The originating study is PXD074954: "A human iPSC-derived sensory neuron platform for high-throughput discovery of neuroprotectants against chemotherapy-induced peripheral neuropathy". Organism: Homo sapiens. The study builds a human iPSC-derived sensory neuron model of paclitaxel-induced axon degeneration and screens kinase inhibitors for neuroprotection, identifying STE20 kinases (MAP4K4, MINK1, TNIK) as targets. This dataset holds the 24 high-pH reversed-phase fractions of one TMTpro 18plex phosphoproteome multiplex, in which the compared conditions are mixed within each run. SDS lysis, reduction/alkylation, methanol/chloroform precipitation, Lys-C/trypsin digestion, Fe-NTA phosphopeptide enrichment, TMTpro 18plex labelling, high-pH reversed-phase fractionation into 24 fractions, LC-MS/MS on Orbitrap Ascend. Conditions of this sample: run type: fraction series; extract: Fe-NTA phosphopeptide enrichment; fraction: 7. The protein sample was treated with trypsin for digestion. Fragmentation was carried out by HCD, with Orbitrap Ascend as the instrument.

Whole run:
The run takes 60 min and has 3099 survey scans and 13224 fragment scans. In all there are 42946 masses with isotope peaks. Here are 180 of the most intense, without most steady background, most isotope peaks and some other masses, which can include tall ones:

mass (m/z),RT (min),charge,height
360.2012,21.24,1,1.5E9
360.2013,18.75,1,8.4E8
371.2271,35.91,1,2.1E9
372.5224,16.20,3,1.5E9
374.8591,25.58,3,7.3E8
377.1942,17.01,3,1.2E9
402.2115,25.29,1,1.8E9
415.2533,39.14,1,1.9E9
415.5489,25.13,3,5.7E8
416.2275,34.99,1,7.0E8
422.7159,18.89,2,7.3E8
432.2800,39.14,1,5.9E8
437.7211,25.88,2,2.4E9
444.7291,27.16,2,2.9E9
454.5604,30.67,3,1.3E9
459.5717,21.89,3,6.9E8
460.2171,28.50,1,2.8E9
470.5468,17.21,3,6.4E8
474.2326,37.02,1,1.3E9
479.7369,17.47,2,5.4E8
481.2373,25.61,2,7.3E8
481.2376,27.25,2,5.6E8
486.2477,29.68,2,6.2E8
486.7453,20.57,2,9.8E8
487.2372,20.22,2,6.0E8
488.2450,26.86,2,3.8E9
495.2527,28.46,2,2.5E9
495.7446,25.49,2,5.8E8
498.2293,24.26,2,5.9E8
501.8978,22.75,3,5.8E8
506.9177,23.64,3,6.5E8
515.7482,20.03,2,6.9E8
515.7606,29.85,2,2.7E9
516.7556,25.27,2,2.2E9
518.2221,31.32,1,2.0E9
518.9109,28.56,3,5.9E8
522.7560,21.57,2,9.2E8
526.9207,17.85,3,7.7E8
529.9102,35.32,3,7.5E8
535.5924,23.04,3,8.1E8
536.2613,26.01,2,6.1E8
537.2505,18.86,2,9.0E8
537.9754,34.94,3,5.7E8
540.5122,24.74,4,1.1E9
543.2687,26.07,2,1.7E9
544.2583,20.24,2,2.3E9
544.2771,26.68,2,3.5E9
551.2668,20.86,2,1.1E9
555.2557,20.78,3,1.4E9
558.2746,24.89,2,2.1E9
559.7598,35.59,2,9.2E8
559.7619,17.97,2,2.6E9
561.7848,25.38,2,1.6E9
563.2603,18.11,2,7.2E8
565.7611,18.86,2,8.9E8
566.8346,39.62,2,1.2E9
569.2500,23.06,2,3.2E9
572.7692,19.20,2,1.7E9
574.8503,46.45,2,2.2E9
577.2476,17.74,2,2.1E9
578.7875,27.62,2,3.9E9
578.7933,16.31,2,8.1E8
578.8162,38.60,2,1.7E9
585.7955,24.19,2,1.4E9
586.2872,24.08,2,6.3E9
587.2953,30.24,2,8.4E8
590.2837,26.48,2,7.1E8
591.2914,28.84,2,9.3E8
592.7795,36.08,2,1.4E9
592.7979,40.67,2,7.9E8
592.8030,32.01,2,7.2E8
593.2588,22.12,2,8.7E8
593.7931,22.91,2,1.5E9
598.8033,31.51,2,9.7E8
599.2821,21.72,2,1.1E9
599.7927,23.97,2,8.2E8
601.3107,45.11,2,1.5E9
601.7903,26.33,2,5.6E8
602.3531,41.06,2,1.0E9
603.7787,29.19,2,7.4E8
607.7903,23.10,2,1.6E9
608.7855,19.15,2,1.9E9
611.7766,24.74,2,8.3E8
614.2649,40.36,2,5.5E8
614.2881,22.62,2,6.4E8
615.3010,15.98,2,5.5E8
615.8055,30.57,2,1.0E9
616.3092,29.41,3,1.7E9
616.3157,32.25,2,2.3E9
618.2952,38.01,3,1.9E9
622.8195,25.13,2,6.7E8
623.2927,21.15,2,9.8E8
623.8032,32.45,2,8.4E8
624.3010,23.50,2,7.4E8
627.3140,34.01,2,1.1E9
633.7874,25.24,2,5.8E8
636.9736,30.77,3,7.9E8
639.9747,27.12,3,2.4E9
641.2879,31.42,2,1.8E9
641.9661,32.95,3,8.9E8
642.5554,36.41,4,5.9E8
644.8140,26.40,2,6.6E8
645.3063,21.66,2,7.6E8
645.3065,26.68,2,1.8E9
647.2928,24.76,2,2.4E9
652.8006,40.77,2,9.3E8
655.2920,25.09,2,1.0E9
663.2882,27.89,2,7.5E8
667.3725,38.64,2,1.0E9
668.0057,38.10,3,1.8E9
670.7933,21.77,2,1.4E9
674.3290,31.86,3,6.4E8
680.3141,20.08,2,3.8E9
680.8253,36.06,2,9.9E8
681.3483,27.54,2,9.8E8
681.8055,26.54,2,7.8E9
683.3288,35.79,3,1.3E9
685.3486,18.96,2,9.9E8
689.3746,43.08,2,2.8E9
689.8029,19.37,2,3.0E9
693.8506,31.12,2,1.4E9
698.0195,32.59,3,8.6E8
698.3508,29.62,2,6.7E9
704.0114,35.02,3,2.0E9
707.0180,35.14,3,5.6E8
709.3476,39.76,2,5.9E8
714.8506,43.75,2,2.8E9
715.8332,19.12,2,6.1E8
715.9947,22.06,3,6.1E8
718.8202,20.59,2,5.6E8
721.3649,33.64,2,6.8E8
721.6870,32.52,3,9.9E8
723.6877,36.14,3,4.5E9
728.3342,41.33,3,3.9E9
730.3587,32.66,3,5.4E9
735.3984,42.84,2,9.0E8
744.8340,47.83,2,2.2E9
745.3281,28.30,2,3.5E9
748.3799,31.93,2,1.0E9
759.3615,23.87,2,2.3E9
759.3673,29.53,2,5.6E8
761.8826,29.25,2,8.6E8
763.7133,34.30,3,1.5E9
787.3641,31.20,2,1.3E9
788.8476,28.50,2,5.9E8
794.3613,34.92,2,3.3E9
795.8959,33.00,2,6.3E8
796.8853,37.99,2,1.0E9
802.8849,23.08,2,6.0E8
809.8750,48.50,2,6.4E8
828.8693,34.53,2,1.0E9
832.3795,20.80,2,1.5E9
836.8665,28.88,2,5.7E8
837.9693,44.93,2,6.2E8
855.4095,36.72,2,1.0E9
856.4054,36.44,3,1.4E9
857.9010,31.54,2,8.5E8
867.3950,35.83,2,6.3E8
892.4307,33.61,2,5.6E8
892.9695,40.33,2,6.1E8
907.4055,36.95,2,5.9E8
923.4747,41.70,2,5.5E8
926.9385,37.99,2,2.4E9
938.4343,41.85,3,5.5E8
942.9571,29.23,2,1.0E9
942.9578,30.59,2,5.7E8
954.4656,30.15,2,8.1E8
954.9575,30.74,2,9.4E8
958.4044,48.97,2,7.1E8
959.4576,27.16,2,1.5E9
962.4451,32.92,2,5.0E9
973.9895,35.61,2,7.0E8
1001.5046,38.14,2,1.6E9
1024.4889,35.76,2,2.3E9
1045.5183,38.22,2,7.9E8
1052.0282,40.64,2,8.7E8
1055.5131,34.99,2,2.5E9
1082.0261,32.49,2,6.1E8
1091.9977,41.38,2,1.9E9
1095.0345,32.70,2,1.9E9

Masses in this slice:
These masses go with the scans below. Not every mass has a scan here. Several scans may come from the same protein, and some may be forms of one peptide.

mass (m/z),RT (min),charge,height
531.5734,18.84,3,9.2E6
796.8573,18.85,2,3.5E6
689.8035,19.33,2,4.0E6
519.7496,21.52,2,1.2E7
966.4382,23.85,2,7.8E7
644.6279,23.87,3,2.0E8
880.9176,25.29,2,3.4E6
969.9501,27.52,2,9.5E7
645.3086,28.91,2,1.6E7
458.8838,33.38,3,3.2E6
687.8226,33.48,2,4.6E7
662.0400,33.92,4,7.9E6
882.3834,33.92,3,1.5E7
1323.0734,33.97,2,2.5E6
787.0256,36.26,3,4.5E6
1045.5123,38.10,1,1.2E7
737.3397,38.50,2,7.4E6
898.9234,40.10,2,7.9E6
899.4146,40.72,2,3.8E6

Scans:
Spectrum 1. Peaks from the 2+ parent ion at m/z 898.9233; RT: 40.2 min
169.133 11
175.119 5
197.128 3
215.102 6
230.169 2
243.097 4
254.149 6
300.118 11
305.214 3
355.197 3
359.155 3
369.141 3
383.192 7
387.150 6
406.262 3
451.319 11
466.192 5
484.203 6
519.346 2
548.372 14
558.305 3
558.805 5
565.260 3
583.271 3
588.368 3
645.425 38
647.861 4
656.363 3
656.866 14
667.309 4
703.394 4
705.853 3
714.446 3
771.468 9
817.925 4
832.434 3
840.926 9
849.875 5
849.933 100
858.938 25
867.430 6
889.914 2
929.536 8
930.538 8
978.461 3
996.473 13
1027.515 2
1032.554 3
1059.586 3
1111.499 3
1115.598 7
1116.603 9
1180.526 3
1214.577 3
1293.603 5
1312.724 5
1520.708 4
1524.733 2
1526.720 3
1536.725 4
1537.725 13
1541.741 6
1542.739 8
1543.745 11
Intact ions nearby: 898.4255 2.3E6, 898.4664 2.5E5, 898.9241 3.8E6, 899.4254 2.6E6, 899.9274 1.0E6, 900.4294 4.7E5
Candidates: {"[TMTpro]-TLS[Phospho]DESIYNSQR": "confident, 99%"}
Matched peaks:
169.133 11 none
175.119 5 y1
197.128 3 none
215.102 6 none
230.169 2 none
243.097 4 none
254.149 6 none
300.118 11 none
305.214 3 intact tag
355.197 3 none
359.155 3 none
369.141 3 none
383.192 7 none
387.150 6 none
406.262 3 b1
451.319 11 none
466.192 5 none
484.203 6 none
519.346 2 b2
548.372 14 none
558.305 3 none
558.805 5 none
565.260 3 none
583.271 3 none
588.368 3 b3-H3PO4
645.425 38 none
647.861 4 none
656.363 3 none
656.866 14 none
667.309 4 y5
703.394 4 b4-H3PO4
705.853 3 none
714.446 3 none
771.468 9 none
817.925 4 none
832.434 3 b5-H3PO4
840.926 9 none
849.875 5 none
849.933 100 precursor-H3PO4(2+)
858.938 25 none
867.430 6 y7
889.914 2 precursor-H2O(2+)
929.536 8 none
930.538 8 none
978.461 3 y8-H2O
996.473 13 y8
1027.515 2 none
1032.554 3 b7-H3PO4
1059.586 3 none
1111.499 3 y9
1115.598 7 none
1116.603 9 none
1180.526 3 y10-H3PO4
1214.577 3 none
1293.603 5 none
1312.724 5 none
1520.708 4 none
1524.733 2 none
1526.720 3 none
1536.725 4 none
1537.725 13 none
1541.741 6 none
1542.739 8 none
1543.745 11 none

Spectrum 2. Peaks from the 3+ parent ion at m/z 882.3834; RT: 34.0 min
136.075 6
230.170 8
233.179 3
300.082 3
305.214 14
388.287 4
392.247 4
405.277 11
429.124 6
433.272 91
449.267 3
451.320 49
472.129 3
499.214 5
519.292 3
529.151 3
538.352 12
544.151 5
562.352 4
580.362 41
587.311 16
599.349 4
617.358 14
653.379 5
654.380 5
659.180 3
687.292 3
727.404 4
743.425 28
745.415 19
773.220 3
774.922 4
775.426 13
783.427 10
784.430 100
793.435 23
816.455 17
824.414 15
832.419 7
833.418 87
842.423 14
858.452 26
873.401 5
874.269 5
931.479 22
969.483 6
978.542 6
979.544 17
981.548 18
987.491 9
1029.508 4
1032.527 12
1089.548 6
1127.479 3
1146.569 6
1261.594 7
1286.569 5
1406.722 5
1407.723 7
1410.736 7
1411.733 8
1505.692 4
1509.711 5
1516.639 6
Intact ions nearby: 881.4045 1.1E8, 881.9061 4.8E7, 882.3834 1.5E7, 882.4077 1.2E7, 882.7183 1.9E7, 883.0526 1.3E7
Candidates: {"[TMTpro]-QPSQADTGGDDS[Phospho]DEDYEK[TMTpro]": "confident, 99%"}
Matched peaks:
136.075 6 immonium Y
230.170 8 none
233.179 3 none
300.082 3 none
305.214 14 intact tag
388.287 4 none
392.247 4 none
405.277 11 a1
429.124 6 none
433.272 91 b1
449.267 3 none
451.320 49 y1
472.129 3 none
499.214 5 PSQAD internal
519.292 3 none
529.151 3 none
538.352 12 none
544.151 5 none
562.352 4 y2-H2O
580.362 41 y2
587.311 16 none
599.349 4 b3-H2O
617.358 14 b3
653.379 5 none
654.380 5 none
659.180 3 none
687.292 3 none
727.404 4 b4-H2O
743.425 28 y3
745.415 19 b4
773.220 3 none
774.922 4 none
775.426 13 none
783.427 10 none
784.430 100 none
793.435 23 none
816.455 17 b5
824.414 15 none
832.419 7 none
833.418 87 none
842.423 14 none
858.452 26 y4
873.401 5 none
874.269 5 none
931.479 22 b6
969.483 6 y5-H2O
978.542 6 none
979.544 17 none
981.548 18 none
987.491 9 y5
1029.508 4 none
1032.527 12 b7
1089.548 6 b8
1127.479 3 none
1146.569 6 b9
1261.594 7 b10
1286.569 5 y8-H3PO4
1406.722 5 none
1407.723 7 none
1410.736 7 none
1411.733 8 none
1505.692 4 none
1509.711 5 none
1516.639 6 none

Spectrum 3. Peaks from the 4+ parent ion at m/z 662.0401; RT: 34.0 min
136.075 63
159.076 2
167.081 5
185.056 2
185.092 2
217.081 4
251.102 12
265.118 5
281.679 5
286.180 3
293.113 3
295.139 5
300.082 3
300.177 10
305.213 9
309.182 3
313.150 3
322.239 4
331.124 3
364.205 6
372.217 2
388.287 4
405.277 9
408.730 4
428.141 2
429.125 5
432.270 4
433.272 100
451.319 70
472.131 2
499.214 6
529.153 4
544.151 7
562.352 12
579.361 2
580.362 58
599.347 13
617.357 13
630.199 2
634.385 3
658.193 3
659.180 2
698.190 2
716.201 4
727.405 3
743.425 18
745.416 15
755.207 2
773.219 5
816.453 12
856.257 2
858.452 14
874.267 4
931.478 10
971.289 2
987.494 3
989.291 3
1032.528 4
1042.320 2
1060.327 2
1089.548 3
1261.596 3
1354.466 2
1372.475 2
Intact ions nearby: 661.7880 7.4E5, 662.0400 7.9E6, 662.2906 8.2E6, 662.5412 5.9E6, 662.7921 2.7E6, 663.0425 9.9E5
The same neutral mass as scan 2, at another charge and at about the same time. Recurring here: that scan's b7, b8, b10, y1, y2, y3, y4 and y5.
Candidates: {"[TMTpro]-QPSQADTGGDDS[Phospho]DEDYEK[TMTpro]": "confident, 99%"}
Matched peaks:
136.075 63 immonium Y
159.076 2 TG internal
167.081 5 PS-H2O internal
185.056 2 none
185.092 2 PS internal
217.081 4 DT internal
251.102 12 none
265.118 5 YE-CO internal
281.679 5 y2-H2O(2+)
286.180 3 none
293.113 3 YE internal
295.139 5 PSQ-H2O internal
300.082 3 none
300.177 10 none
305.213 9 intact tag
309.182 3 none
313.150 3 PSQ internal
322.239 4 none
331.124 3 DTGG internal
364.205 6 none
372.217 2 y3(2+)
388.287 4 none
405.277 9 a1
408.730 4 none
428.141 2 none
429.125 5 none
432.270 4 none
433.272 100 b1
451.319 70 y1
472.131 2 none
499.214 6 PSQAD internal
529.153 4 none
544.151 7 none
562.352 12 y2-H2O
579.361 2 none
580.362 58 y2
599.347 13 b3-H2O
617.357 13 b3
630.199 2 none
634.385 3 none
658.193 3 none
659.180 2 none
698.190 2 none
716.201 4 none
727.405 3 b4-H2O
743.425 18 y3
745.416 15 b4
755.207 2 none
773.219 5 none
816.453 12 b5
856.257 2 none
858.452 14 y4
874.267 4 none
931.478 10 b6
971.289 2 none
987.494 3 y5
989.291 3 none
1032.528 4 b7
1042.320 2 none
1060.327 2 none
1089.548 3 b8
1261.596 3 b10
1354.466 2 none
1372.475 2 none

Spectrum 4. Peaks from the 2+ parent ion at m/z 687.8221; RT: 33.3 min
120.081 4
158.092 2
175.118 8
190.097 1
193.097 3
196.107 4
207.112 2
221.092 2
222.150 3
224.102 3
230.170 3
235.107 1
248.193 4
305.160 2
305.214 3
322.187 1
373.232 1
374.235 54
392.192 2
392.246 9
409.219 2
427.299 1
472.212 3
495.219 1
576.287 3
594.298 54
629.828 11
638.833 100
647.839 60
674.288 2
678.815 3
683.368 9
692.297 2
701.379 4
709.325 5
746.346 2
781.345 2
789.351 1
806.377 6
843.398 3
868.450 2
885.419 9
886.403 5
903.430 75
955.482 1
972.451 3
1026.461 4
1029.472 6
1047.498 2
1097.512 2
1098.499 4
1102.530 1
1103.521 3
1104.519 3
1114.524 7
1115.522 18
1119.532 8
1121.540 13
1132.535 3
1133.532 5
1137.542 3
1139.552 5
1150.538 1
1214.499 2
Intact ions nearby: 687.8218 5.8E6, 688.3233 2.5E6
Candidates: {"[TMTpro]-S[Phospho]PPDGQSFR": "confident, 99%"}
Matched peaks:
120.081 4 immonium F
158.092 2 y1-NH3
175.118 8 y1
190.097 1 none
193.097 3 none
196.107 4 none
207.112 2 SF-CO internal
221.092 2 none
222.150 3 none
224.102 3 none
230.170 3 none
235.107 1 SF internal
248.193 4 none
305.160 2 y2-NH3
305.214 3 intact tag
322.187 1 y2
373.232 1 none
374.235 54 none
392.192 2 y3-NH3
392.246 9 none
409.219 2 y3
427.299 1 none
472.212 3 b1
495.219 1 PPDGQ internal
576.287 3 y5-H2O
594.298 54 y5
629.828 11 none
638.833 100 precursor-H3PO4(2+)
647.839 60 none
674.288 2 none
678.815 3 precursor-H2O(2+)
683.368 9 b4-H3PO4
692.297 2 y6-NH3
701.379 4 none
709.325 5 y6
746.346 2 none
781.345 2 b4
789.351 1 y7-NH3
806.377 6 y7
843.398 3 none
868.450 2 b6-H3PO4
885.419 9 y8-H2O
886.403 5 y8-NH3
903.430 75 y8
955.482 1 b7-H3PO4
972.451 3 none
1026.461 4 none
1029.472 6 none
1047.498 2 none
1097.512 2 none
1098.499 4 none
1102.530 1 none
1103.521 3 none
1104.519 3 none
1114.524 7 none
1115.522 18 none
1119.532 8 none
1121.540 13 none
1132.535 3 none
1133.532 5 none
1137.542 3 none
1139.552 5 none
1150.538 1 none
1214.499 2 none

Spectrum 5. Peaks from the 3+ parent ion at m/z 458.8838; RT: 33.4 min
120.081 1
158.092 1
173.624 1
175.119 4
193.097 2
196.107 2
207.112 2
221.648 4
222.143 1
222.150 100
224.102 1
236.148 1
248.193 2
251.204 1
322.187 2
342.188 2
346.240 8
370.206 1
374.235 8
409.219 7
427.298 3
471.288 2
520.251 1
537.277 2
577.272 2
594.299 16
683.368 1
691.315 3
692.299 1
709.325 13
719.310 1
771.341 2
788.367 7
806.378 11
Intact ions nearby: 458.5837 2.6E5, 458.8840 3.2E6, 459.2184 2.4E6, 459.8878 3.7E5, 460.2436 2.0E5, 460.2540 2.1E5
Same neutral mass as scan 4, in a different charge state and at about the same time. Shared peaks include scan 4's y1, y2, y3, y5, y6 and y7.
Candidates: {"[TMTpro]-S[Phospho]PPDGQSFR": "confident, 99%"}
Matched peaks:
120.081 1 immonium F
158.092 1 y1-NH3
173.624 1 none
175.119 4 y1
193.097 2 none
196.107 2 y3-H2O(2+)
207.112 2 none
221.648 4 none
222.143 1 none
222.150 100 none
224.102 1 none
236.148 1 none
248.193 2 none
251.204 1 none
322.187 2 y2
342.188 2 none
346.240 8 none
370.206 1 none
374.235 8 none
409.219 7 y3
427.298 3 none
471.288 2 b2-H3PO4
520.251 1 y4-NH3
537.277 2 y4
577.272 2 y5-NH3
594.299 16 y5
683.368 1 b4-H3PO4
691.315 3 y6-H2O
692.299 1 y6-NH3
709.325 13 y6
719.310 1 none
771.341 2 none
788.367 7 y7-H2O
806.378 11 y7

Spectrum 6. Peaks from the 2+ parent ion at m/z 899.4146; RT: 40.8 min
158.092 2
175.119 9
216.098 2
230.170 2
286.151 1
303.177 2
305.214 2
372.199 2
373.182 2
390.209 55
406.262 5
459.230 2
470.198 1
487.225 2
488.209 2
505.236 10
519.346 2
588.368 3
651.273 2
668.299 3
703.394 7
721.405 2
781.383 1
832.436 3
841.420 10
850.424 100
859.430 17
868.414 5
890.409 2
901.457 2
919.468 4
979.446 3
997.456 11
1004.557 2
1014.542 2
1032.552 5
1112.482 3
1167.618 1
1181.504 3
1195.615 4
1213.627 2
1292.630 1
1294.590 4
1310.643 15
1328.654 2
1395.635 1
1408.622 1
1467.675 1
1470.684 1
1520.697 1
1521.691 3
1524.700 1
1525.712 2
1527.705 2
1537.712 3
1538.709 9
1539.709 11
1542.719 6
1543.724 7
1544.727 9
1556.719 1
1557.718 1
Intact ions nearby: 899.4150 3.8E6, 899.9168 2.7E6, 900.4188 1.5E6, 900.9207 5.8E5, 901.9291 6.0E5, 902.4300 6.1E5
Compared with scan 1, the neutral mass is about 0.98 Da heavier. Shared peaks include that scan's b1, b2 and y1.
Candidates: {"[TMTpro]-TLSDESIY[Phospho]N[Deamidated]SQR": "likely, 70%"}
Matched peaks:
158.092 2 y1-NH3
175.119 9 y1
216.098 2 SQ internal
230.170 2 none
286.151 1 y2-NH3
303.177 2 y2
305.214 2 intact tag
372.199 2 y3-H2O
373.182 2 y3-NH3
390.209 55 y3
406.262 5 b1
459.230 2 none
470.198 1 none
487.225 2 y4-H2O
488.209 2 y4-NH3
505.236 10 y4
519.346 2 b2
588.368 3 b3-H2O
651.273 2 none
668.299 3 none
703.394 7 b4-H2O
721.405 2 b4
781.383 1 none
832.436 3 b5-H2O
841.420 10 none
850.424 100 precursor-H3PO4(2+)
859.430 17 none
868.414 5 none
890.409 2 precursor-H2O(2+)
901.457 2 none
919.468 4 b6-H2O
979.446 3 none
997.456 11 none
1004.557 2 none
1014.542 2 none
1032.552 5 b7-H2O
1112.482 3 none
1167.618 1 none
1181.504 3 none
1195.615 4 none
1213.627 2 none
1292.630 1 none
1294.590 4 none
1310.643 15 none
1328.654 2 none
1395.635 1 none
1408.622 1 b9
1467.675 1 none
1470.684 1 none
1520.697 1 none
1521.691 3 none
1524.700 1 none
1525.712 2 none
1527.705 2 none
1537.712 3 none
1538.709 9 none
1539.709 11 none
1542.719 6 none
1543.724 7 none
1544.727 9 none
1556.719 1 none
1557.718 1 none

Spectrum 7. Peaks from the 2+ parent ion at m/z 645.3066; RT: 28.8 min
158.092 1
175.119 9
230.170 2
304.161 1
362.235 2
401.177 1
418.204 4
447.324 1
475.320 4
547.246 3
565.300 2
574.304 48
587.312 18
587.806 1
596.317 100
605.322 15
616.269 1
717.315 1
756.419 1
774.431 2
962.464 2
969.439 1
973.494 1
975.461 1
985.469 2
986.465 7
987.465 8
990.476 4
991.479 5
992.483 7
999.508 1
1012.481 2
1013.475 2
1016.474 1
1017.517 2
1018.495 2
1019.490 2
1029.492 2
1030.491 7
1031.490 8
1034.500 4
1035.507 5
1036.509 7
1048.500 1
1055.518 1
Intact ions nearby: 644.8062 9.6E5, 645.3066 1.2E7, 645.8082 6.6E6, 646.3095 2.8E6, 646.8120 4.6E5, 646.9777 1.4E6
Candidates: {"[TMTpro]-GITS[Phospho]ENER": "likely, 80%", "[TMTpro]-GIT[Phospho]SENER": "unlikely, 20%"}
The fragments leave the site open.
Matched peaks under the best match:
158.092 1 y1-NH3
175.119 9 y1
230.170 2 none
304.161 1 y2
362.235 2 b1
401.177 1 y3-NH3
418.204 4 y3
447.324 1 a2
475.320 4 b2
547.246 3 y4
565.300 2 none
574.304 48 none
587.312 18 none
587.806 1 none
596.317 100 precursor-H3PO4(2+)
605.322 15 none
616.269 1 y5-H3PO4
717.315 1 y6-H3PO4
756.419 1 none
774.431 2 b5-H3PO4
962.464 2 none
969.439 1 none
973.494 1 none
975.461 1 none
985.469 2 none
986.465 7 none
987.465 8 none
990.476 4 none
991.479 5 none
992.483 7 none
999.508 1 none
1012.481 2 none
1013.475 2 none
1016.474 1 none
1017.517 2 b7-H3PO4
1018.495 2 none
1019.490 2 none
1029.492 2 none
1030.491 7 none
1031.490 8 none
1034.500 4 none
1035.507 5 none
1036.509 7 none
1048.500 1 none
1055.518 1 none

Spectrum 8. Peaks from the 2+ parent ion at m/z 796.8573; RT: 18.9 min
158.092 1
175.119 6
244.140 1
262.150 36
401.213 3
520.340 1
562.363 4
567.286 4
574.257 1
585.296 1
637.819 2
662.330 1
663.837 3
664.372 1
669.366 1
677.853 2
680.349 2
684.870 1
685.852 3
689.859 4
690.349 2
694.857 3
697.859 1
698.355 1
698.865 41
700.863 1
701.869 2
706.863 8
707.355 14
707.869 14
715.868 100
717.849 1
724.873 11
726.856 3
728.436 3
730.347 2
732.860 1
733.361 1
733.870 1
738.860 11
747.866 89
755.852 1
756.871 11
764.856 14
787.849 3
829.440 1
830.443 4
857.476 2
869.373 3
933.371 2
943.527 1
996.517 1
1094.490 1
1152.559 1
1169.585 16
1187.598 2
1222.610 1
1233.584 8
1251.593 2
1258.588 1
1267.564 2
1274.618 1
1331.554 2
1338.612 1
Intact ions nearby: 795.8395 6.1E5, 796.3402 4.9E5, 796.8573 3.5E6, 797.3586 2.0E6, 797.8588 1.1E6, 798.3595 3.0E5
Candidates: {"[TMTpro]-TRPS[Phospho]ENM[Oxidation]DSR": "confident, 98%"}
Matched peaks:
158.092 1 y1-NH3
175.119 6 y1
244.140 1 y2-H2O
262.150 36 y2
401.213 3 none
520.340 1 none
562.363 4 b2
567.286 4 none
574.257 1 y5-CH4SO
585.296 1 none
637.819 2 none
662.330 1 none
663.837 3 none
664.372 1 none
669.366 1 none
677.853 2 none
680.349 2 none
684.870 1 none
685.852 3 none
689.859 4 none
690.349 2 none
694.857 3 none
697.859 1 none
698.355 1 none
698.865 41 none
700.863 1 none
701.869 2 none
706.863 8 none
707.355 14 none
707.869 14 none
715.868 100 none
717.849 1 none
724.873 11 none
726.856 3 none
728.436 3 b4-H3PO4
730.347 2 none
732.860 1 none
733.361 1 none
733.870 1 none
738.860 11 none
747.866 89 precursor-H3PO4(2+)
755.852 1 none
756.871 11 none
764.856 14 precursor-CH4SO(2+)
787.849 3 precursor-H2O(2+)
829.440 1 none
830.443 4 none
857.476 2 b5-H3PO4
869.373 3 none
933.371 2 y8-H3PO4
943.527 1 none
996.517 1 none
1094.490 1 none
1152.559 1 none
1169.585 16 none
1187.598 2 none
1222.610 1 none
1233.584 8 b8-H3PO4
1251.593 2 none
1258.588 1 none
1267.564 2 b8-CH4SO
1274.618 1 none
1331.554 2 b8
1338.612 1 none

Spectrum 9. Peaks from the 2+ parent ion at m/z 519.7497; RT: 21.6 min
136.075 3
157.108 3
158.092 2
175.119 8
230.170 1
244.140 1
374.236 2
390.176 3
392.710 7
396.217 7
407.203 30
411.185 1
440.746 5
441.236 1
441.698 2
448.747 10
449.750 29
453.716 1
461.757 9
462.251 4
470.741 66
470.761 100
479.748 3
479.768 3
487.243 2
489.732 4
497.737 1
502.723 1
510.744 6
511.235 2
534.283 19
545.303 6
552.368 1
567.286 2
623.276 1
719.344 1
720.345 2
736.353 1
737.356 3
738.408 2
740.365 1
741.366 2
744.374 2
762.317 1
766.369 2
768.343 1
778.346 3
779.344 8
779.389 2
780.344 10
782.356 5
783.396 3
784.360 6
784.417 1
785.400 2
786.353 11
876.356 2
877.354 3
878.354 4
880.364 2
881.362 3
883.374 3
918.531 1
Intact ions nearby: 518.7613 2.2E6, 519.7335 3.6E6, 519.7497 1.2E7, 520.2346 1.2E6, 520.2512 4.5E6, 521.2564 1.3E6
Candidates: unidentified

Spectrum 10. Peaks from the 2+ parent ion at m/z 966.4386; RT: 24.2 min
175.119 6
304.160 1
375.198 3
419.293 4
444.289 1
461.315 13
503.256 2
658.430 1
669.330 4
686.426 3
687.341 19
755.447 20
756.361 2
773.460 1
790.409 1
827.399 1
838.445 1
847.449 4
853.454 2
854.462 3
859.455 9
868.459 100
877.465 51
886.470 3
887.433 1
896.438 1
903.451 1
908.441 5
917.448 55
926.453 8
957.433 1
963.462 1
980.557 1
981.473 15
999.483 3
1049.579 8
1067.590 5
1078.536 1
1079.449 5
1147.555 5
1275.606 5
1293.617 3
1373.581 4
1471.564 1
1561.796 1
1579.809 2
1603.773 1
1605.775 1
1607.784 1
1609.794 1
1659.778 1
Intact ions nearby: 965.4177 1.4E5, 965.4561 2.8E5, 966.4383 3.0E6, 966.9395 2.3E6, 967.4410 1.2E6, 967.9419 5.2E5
Candidates: {"[TMTpro]-RPQS[Phospho]PGAS[Phospho]PSQAER": "probable, 95%"}
Matched peaks:
175.119 6 y1
304.160 1 y2
375.198 3 y3
419.293 4 none
444.289 1 none
461.315 13 b1
503.256 2 y4
658.430 1 a3
669.330 4 y6-H2O
686.426 3 b3
687.341 19 y6
755.447 20 b4-H3PO4
756.361 2 y7-H3PO4
773.460 1 none
790.409 1 none
827.399 1 y8-H3PO4
838.445 1 none
847.449 4 none
853.454 2 none
854.462 3 none
859.455 9 none
868.459 100 none
877.465 51 none
886.470 3 none
887.433 1 none
896.438 1 none
903.451 1 none
908.441 5 none
917.448 55 precursor-H3PO4(2+)
926.453 8 none
957.433 1 precursor-H2O(2+)
963.462 1 none
980.557 1 b7-H3PO4
981.473 15 y10-H3PO4
999.483 3 none
1049.579 8 none
1067.590 5 none
1078.536 1 b7
1079.449 5 y10
1147.555 5 b8-H3PO4
1275.606 5 none
1293.617 3 none
1373.581 4 y13-H3PO4
1471.564 1 y13
1561.796 1 none
1579.809 2 none
1603.773 1 none
1605.775 1 none
1607.784 1 none
1609.794 1 none
1659.778 1 b13-H3PO4

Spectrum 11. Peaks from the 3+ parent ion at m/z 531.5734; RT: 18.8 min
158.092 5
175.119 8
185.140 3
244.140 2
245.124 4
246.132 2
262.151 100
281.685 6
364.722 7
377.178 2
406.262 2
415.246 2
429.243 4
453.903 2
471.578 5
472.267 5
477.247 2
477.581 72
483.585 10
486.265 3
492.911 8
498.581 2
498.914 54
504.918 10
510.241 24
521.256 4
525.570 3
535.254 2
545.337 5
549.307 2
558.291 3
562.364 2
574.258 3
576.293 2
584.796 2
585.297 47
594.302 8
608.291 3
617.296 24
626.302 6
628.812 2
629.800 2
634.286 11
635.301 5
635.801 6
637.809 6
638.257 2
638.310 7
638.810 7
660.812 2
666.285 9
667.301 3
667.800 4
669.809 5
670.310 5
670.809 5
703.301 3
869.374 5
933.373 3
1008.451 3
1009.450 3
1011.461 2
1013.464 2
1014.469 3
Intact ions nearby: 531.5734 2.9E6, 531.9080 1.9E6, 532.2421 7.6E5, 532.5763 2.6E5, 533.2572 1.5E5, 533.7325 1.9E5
Same neutral mass as scan 8, at another charge and at about the same time. Shared peaks include scan 8's b2, y1 and y2.
Candidates: {"[TMTpro]-TRPS[Phospho]ENM[Oxidation]DSR": "confident, 99%"}
Matched peaks:
158.092 5 y1-NH3
175.119 8 y1
185.140 3 none
244.140 2 y2-H2O
245.124 4 y2-NH3
246.132 2 none
262.151 100 y2
281.685 6 b2(2+)
364.722 7 b4-H3PO4(2+)
377.178 2 y3
406.262 2 b1
415.246 2 none
429.243 4 b5-H3PO4(2+)
453.903 2 none
471.578 5 none
472.267 5 none
477.247 2 none
477.581 72 none
483.585 10 none
486.265 3 b6-H3PO4(2+)
492.911 8 none
498.581 2 none
498.914 54 precursor-H3PO4(3+)
504.918 10 none
510.241 24 precursor-CH4SO(3+)
521.256 4 none
525.570 3 precursor-H2O(3+)
535.254 2 b6(2+)
545.337 5 b2-NH3
549.307 2 none
558.291 3 none
562.364 2 b2
574.258 3 y5-CH4SO
576.293 2 none
584.796 2 none
585.297 47 none
594.302 8 none
608.291 3 none
617.296 24 b8-H3PO4(2+)
626.302 6 none
628.812 2 none
629.800 2 none
634.286 11 none
635.301 5 none
635.801 6 none
637.809 6 none
638.257 2 y5
638.310 7 none
638.810 7 none
660.812 2 b9-H3PO4(2+)
666.285 9 b8(2+)
667.301 3 none
667.800 4 none
669.809 5 none
670.310 5 none
670.809 5 none
703.301 3 y6-CH4SO
869.374 5 none
933.373 3 y8-H3PO4
1008.451 3 none
1009.450 3 none
1011.461 2 none
1013.464 2 none
1014.469 3 none

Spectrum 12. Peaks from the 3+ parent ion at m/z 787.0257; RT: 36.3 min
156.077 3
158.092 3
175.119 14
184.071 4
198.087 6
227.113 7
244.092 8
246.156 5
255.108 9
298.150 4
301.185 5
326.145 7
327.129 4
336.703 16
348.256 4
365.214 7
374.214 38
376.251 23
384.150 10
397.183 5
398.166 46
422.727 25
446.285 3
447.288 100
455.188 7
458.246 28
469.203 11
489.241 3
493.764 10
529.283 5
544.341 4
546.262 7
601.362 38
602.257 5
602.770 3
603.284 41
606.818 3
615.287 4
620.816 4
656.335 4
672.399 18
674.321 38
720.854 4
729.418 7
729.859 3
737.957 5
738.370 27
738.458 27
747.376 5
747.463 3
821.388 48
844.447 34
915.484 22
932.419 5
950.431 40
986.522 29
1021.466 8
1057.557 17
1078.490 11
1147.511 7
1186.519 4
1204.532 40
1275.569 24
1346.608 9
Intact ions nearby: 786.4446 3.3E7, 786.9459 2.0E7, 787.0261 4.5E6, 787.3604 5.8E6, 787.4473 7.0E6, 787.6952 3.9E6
Candidates: {"[TMTpro]-AAPGAGDAAAGS[Phospho]GAEFAGGDGAAR": "confident, 99%"}
Matched peaks:
156.077 3 none
158.092 3 y1-NH3
175.119 14 y1
184.071 4 none
198.087 6 none
227.113 7 none
244.092 8 AGD internal
246.156 5 y2
255.108 9 none
298.150 4 none
301.185 5 none
326.145 7 none
327.129 4 none
336.703 16 none
348.256 4 a1
365.214 7 none
374.214 38 y4
376.251 23 b1
384.150 10 none
397.183 5 none
398.166 46 PGAGD internal
422.727 25 none
446.285 3 none
447.288 100 b2
455.188 7 none
458.246 28 none
469.203 11 PGAGDA internal
489.241 3 y5
493.764 10 none
529.283 5 none
544.341 4 b3
546.262 7 y6
601.362 38 b4
602.257 5 none
602.770 3 y14-H3PO4(2+)
603.284 41 y7
606.818 3 none
615.287 4 none
620.816 4 none
656.335 4 none
672.399 18 b5
674.321 38 y8
720.854 4 none
729.418 7 b6
729.859 3 none
737.957 5 none
738.370 27 none
738.458 27 none
747.376 5 none
747.463 3 none
821.388 48 y9
844.447 34 b7
915.484 22 b8
932.419 5 y10-H2O
950.431 40 y10
986.522 29 b9
1021.466 8 y11
1057.557 17 b10
1078.490 11 y12
1147.511 7 y13-H3PO4
1186.519 4 none
1204.532 40 y14-H3PO4
1275.569 24 y15-H3PO4
1346.608 9 y16-H3PO4

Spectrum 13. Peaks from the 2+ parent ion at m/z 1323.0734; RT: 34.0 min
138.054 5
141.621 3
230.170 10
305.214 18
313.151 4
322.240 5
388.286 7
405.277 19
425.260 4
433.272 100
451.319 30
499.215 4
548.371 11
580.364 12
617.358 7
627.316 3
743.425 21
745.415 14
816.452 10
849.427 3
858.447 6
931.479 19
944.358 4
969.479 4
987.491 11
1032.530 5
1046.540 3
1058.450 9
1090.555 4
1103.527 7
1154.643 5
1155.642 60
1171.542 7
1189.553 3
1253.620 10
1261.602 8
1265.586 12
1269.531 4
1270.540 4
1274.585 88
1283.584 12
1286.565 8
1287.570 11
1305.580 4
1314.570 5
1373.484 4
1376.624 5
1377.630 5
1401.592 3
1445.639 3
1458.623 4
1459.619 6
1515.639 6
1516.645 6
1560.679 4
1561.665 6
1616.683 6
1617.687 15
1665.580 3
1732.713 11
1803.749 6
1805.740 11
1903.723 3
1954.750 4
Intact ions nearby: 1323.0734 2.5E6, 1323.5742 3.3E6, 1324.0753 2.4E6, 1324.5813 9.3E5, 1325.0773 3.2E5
Same neutral mass as scan 3, in a different charge state and at about the same time. Recurring here: scan 3's b6, b7, b10, y1, y2, y3, y4 and y5.
Candidates: {"[TMTpro]-QPSQADTGGDDS[Phospho]DEDYEK[TMTpro]": "confident, 99%"}
Matched peaks:
138.054 5 none
141.621 3 none
230.170 10 none
305.214 18 intact tag
313.151 4 PSQ internal
322.240 5 none
388.286 7 none
405.277 19 a1
425.260 4 none
433.272 100 b1
451.319 30 y1
499.215 4 PSQAD internal
548.371 11 none
580.364 12 y2
617.358 7 b3
627.316 3 none
743.425 21 y3
745.415 14 b4
816.452 10 b5
849.427 3 none
858.447 6 y4
931.479 19 b6
944.358 4 none
969.479 4 y5-H2O
987.491 11 y5
1032.530 5 b7
1046.540 3 none
1058.450 9 none
1090.555 4 none
1103.527 7 none
1154.643 5 none
1155.642 60 none
1171.542 7 y7-H3PO4
1189.553 3 none
1253.620 10 none
1261.602 8 b10
1265.586 12 none
1269.531 4 y7
1270.540 4 y7 isotope
1274.585 88 none
1283.584 12 none
1286.565 8 y8-H3PO4
1287.570 11 y8-H3PO4 isotope
1305.580 4 none
1314.570 5 precursor-NH3(2+)
1373.484 4 none
1376.624 5 b11
1377.630 5 b11 isotope
1401.592 3 y9-H3PO4
1445.639 3 b12-H3PO4
1458.623 4 y10-H3PO4
1459.619 6 y10-H3PO4 isotope
1515.639 6 y11-H3PO4
1516.645 6 y11-H3PO4 isotope
1560.679 4 b13-H3PO4
1561.665 6 none
1616.683 6 y12-H3PO4
1617.687 15 none
1665.580 3 none
1732.713 11 none
1803.749 6 none
1805.740 11 none
1903.723 3 none
1954.750 4 none

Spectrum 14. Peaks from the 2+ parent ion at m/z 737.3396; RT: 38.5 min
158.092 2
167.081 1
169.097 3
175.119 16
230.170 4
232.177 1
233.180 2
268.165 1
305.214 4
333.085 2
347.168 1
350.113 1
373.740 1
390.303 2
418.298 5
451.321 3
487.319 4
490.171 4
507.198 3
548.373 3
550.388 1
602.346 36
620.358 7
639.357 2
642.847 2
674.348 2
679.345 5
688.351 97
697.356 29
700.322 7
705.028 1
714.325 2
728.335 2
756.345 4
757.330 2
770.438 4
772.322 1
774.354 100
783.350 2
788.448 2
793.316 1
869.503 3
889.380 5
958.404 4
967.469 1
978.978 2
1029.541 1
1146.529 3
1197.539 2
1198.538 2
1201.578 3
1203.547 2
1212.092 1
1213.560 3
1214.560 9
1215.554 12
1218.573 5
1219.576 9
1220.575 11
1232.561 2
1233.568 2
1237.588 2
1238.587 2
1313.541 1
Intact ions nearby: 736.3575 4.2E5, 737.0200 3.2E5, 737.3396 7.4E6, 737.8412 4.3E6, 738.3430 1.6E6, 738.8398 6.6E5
Candidates: {"[TMTpro]-LS[Phospho]DPAVC[Carbamidomethyl]GDR": "confident, 99%"}
Matched peaks:
158.092 2 y1-NH3
167.081 1 none
169.097 3 PA internal
175.119 16 y1
230.170 4 none
232.177 1 none
233.180 2 none
268.165 1 PAV internal
305.214 4 intact tag
333.085 2 C[Carbamidomethyl]GD internal
347.168 1 y3
350.113 1 none
373.740 1 none
390.303 2 a1
418.298 5 b1
451.321 3 none
487.319 4 b2-H3PO4
490.171 4 y4-NH3
507.198 3 y4
548.373 3 none
550.388 1 none
602.346 36 b3-H3PO4
620.358 7 none
639.357 2 none
642.847 2 none
674.348 2 none
679.345 5 none
688.351 97 precursor-H3PO4(2+)
697.356 29 none
700.322 7 b3
705.028 1 none
714.325 2 none
728.335 2 precursor-H2O(2+)
756.345 4 y7-H2O
757.330 2 y7-NH3
770.438 4 b5-H3PO4
772.322 1 none
774.354 100 y7
783.350 2 none
788.448 2 none
793.316 1 none
869.503 3 b6-H3PO4
889.380 5 y8
958.404 4 y9-H3PO4
967.469 1 b6
978.978 2 none
1029.541 1 b7-H3PO4
1146.529 3 none
1197.539 2 none
1198.538 2 none
1201.578 3 b9-H3PO4
1203.547 2 none
1212.092 1 none
1213.560 3 none
1214.560 9 none
1215.554 12 none
1218.573 5 none
1219.576 9 none
1220.575 11 none
1232.561 2 none
1233.568 2 none
1237.588 2 none
1238.587 2 none
1313.541 1 none

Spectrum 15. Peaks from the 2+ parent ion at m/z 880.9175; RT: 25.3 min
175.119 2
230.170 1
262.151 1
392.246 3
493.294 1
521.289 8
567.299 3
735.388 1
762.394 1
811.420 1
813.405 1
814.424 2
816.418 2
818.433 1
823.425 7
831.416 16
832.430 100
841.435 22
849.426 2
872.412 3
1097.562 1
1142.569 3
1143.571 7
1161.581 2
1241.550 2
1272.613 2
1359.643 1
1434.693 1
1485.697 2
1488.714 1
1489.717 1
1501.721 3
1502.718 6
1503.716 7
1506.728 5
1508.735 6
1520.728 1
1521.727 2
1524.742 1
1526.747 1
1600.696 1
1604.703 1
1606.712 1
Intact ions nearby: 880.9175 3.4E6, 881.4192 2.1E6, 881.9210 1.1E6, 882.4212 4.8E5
Candidates: {"[TMTpro]-SEPSGS[Phospho]PPAPAHSR": "confident, 99%"}
Matched peaks:
175.119 2 y1
230.170 1 none
262.151 1 y2
392.246 3 b1
493.294 1 a2
521.289 8 b2
567.299 3 y5
735.388 1 y7
762.394 1 b5
811.420 1 none
813.405 1 none
814.424 2 y8-H2O
816.418 2 none
818.433 1 none
823.425 7 none
831.416 16 b6-H3PO4
832.430 100 none
841.435 22 none
849.426 2 none
872.412 3 none
1097.562 1 none
1142.569 3 y12-H3PO4
1143.571 7 none
1161.581 2 none
1241.550 2 none
1272.613 2 none
1359.643 1 none
1434.693 1 none
1485.697 2 none
1488.714 1 none
1489.717 1 none
1501.721 3 none
1502.718 6 none
1503.716 7 none
1506.728 5 none
1508.735 6 none
1520.728 1 none
1521.727 2 none
1524.742 1 none
1526.747 1 none
1600.696 1 none
1604.703 1 none
1606.712 1 none

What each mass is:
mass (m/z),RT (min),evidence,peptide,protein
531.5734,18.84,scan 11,[TMTpro]-TRPS[Phospho]ENM[Oxidation]DSR,SIPA1L1
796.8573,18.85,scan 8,[TMTpro]-TRPS[Phospho]ENM[Oxidation]DSR,SIPA1L1
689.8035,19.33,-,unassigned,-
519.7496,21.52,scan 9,unassigned,-
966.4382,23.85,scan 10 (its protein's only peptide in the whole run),[TMTpro]-RPQS[Phospho]PGAS[Phospho]PSQAER,SPEN (rests on one peptide)
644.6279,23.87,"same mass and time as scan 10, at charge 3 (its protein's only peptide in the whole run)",[TMTpro]-RPQS[Phospho]PGAS[Phospho]PSQAER,SPEN (rests on one peptide)
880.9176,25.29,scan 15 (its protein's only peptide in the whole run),[TMTpro]-SEPSGS[Phospho]PPAPAHSR,SOX1 (rests on one peptide)
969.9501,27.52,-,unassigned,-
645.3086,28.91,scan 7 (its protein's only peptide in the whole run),[TMTpro]-GITS[Phospho]ENER (site uncertain),WFS1 (rests on one peptide)
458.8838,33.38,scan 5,[TMTpro]-S[Phospho]PPDGQSFR,SH3BP2 (or a close relative)
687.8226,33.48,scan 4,[TMTpro]-S[Phospho]PPDGQSFR,SH3BP2 (or a close relative)
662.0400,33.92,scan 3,[TMTpro]-QPSQADTGGDDS[Phospho]DEDYEK[TMTpro],SH3BP2 (or a close relative)
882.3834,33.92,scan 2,[TMTpro]-QPSQADTGGDDS[Phospho]DEDYEK[TMTpro],SH3BP2 (or a close relative)
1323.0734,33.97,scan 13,[TMTpro]-QPSQADTGGDDS[Phospho]DEDYEK[TMTpro],SH3BP2 (or a close relative)
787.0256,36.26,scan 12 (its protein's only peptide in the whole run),[TMTpro]-AAPGAGDAAAGS[Phospho]GAEFAGGDGAAR,SLC27A3 (rests on one peptide)
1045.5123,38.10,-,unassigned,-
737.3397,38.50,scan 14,[TMTpro]-LS[Phospho]DPAVC[Carbamidomethyl]GDR,SNPH
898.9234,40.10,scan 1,[TMTpro]-TLS[Phospho]DESIYNSQR,SIPA1L1
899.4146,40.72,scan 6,[TMTpro]-TLSDESIY[Phospho]N[Deamidated]SQR (uncertain),"SIPA1L1, if the peptide is right"

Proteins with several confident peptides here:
- Scans 1, 8 and 11: 2 peptides of Signal-induced proliferation-associated 1-like protein 1 (SIPA1L1, O43166). These scans cover residues 143-152 and 1583-1594 of its 1804 residues. Scan 6 may belong here too.
- Scans 2, 3, 4, 5 and 13: 2 peptides of Isoform 4 of SH3 domain-binding protein 2 (SH3BP2, P78314-4). These scans cover residues 473-481 and 490-507 of its 618 residues. Each could also come from a close relative.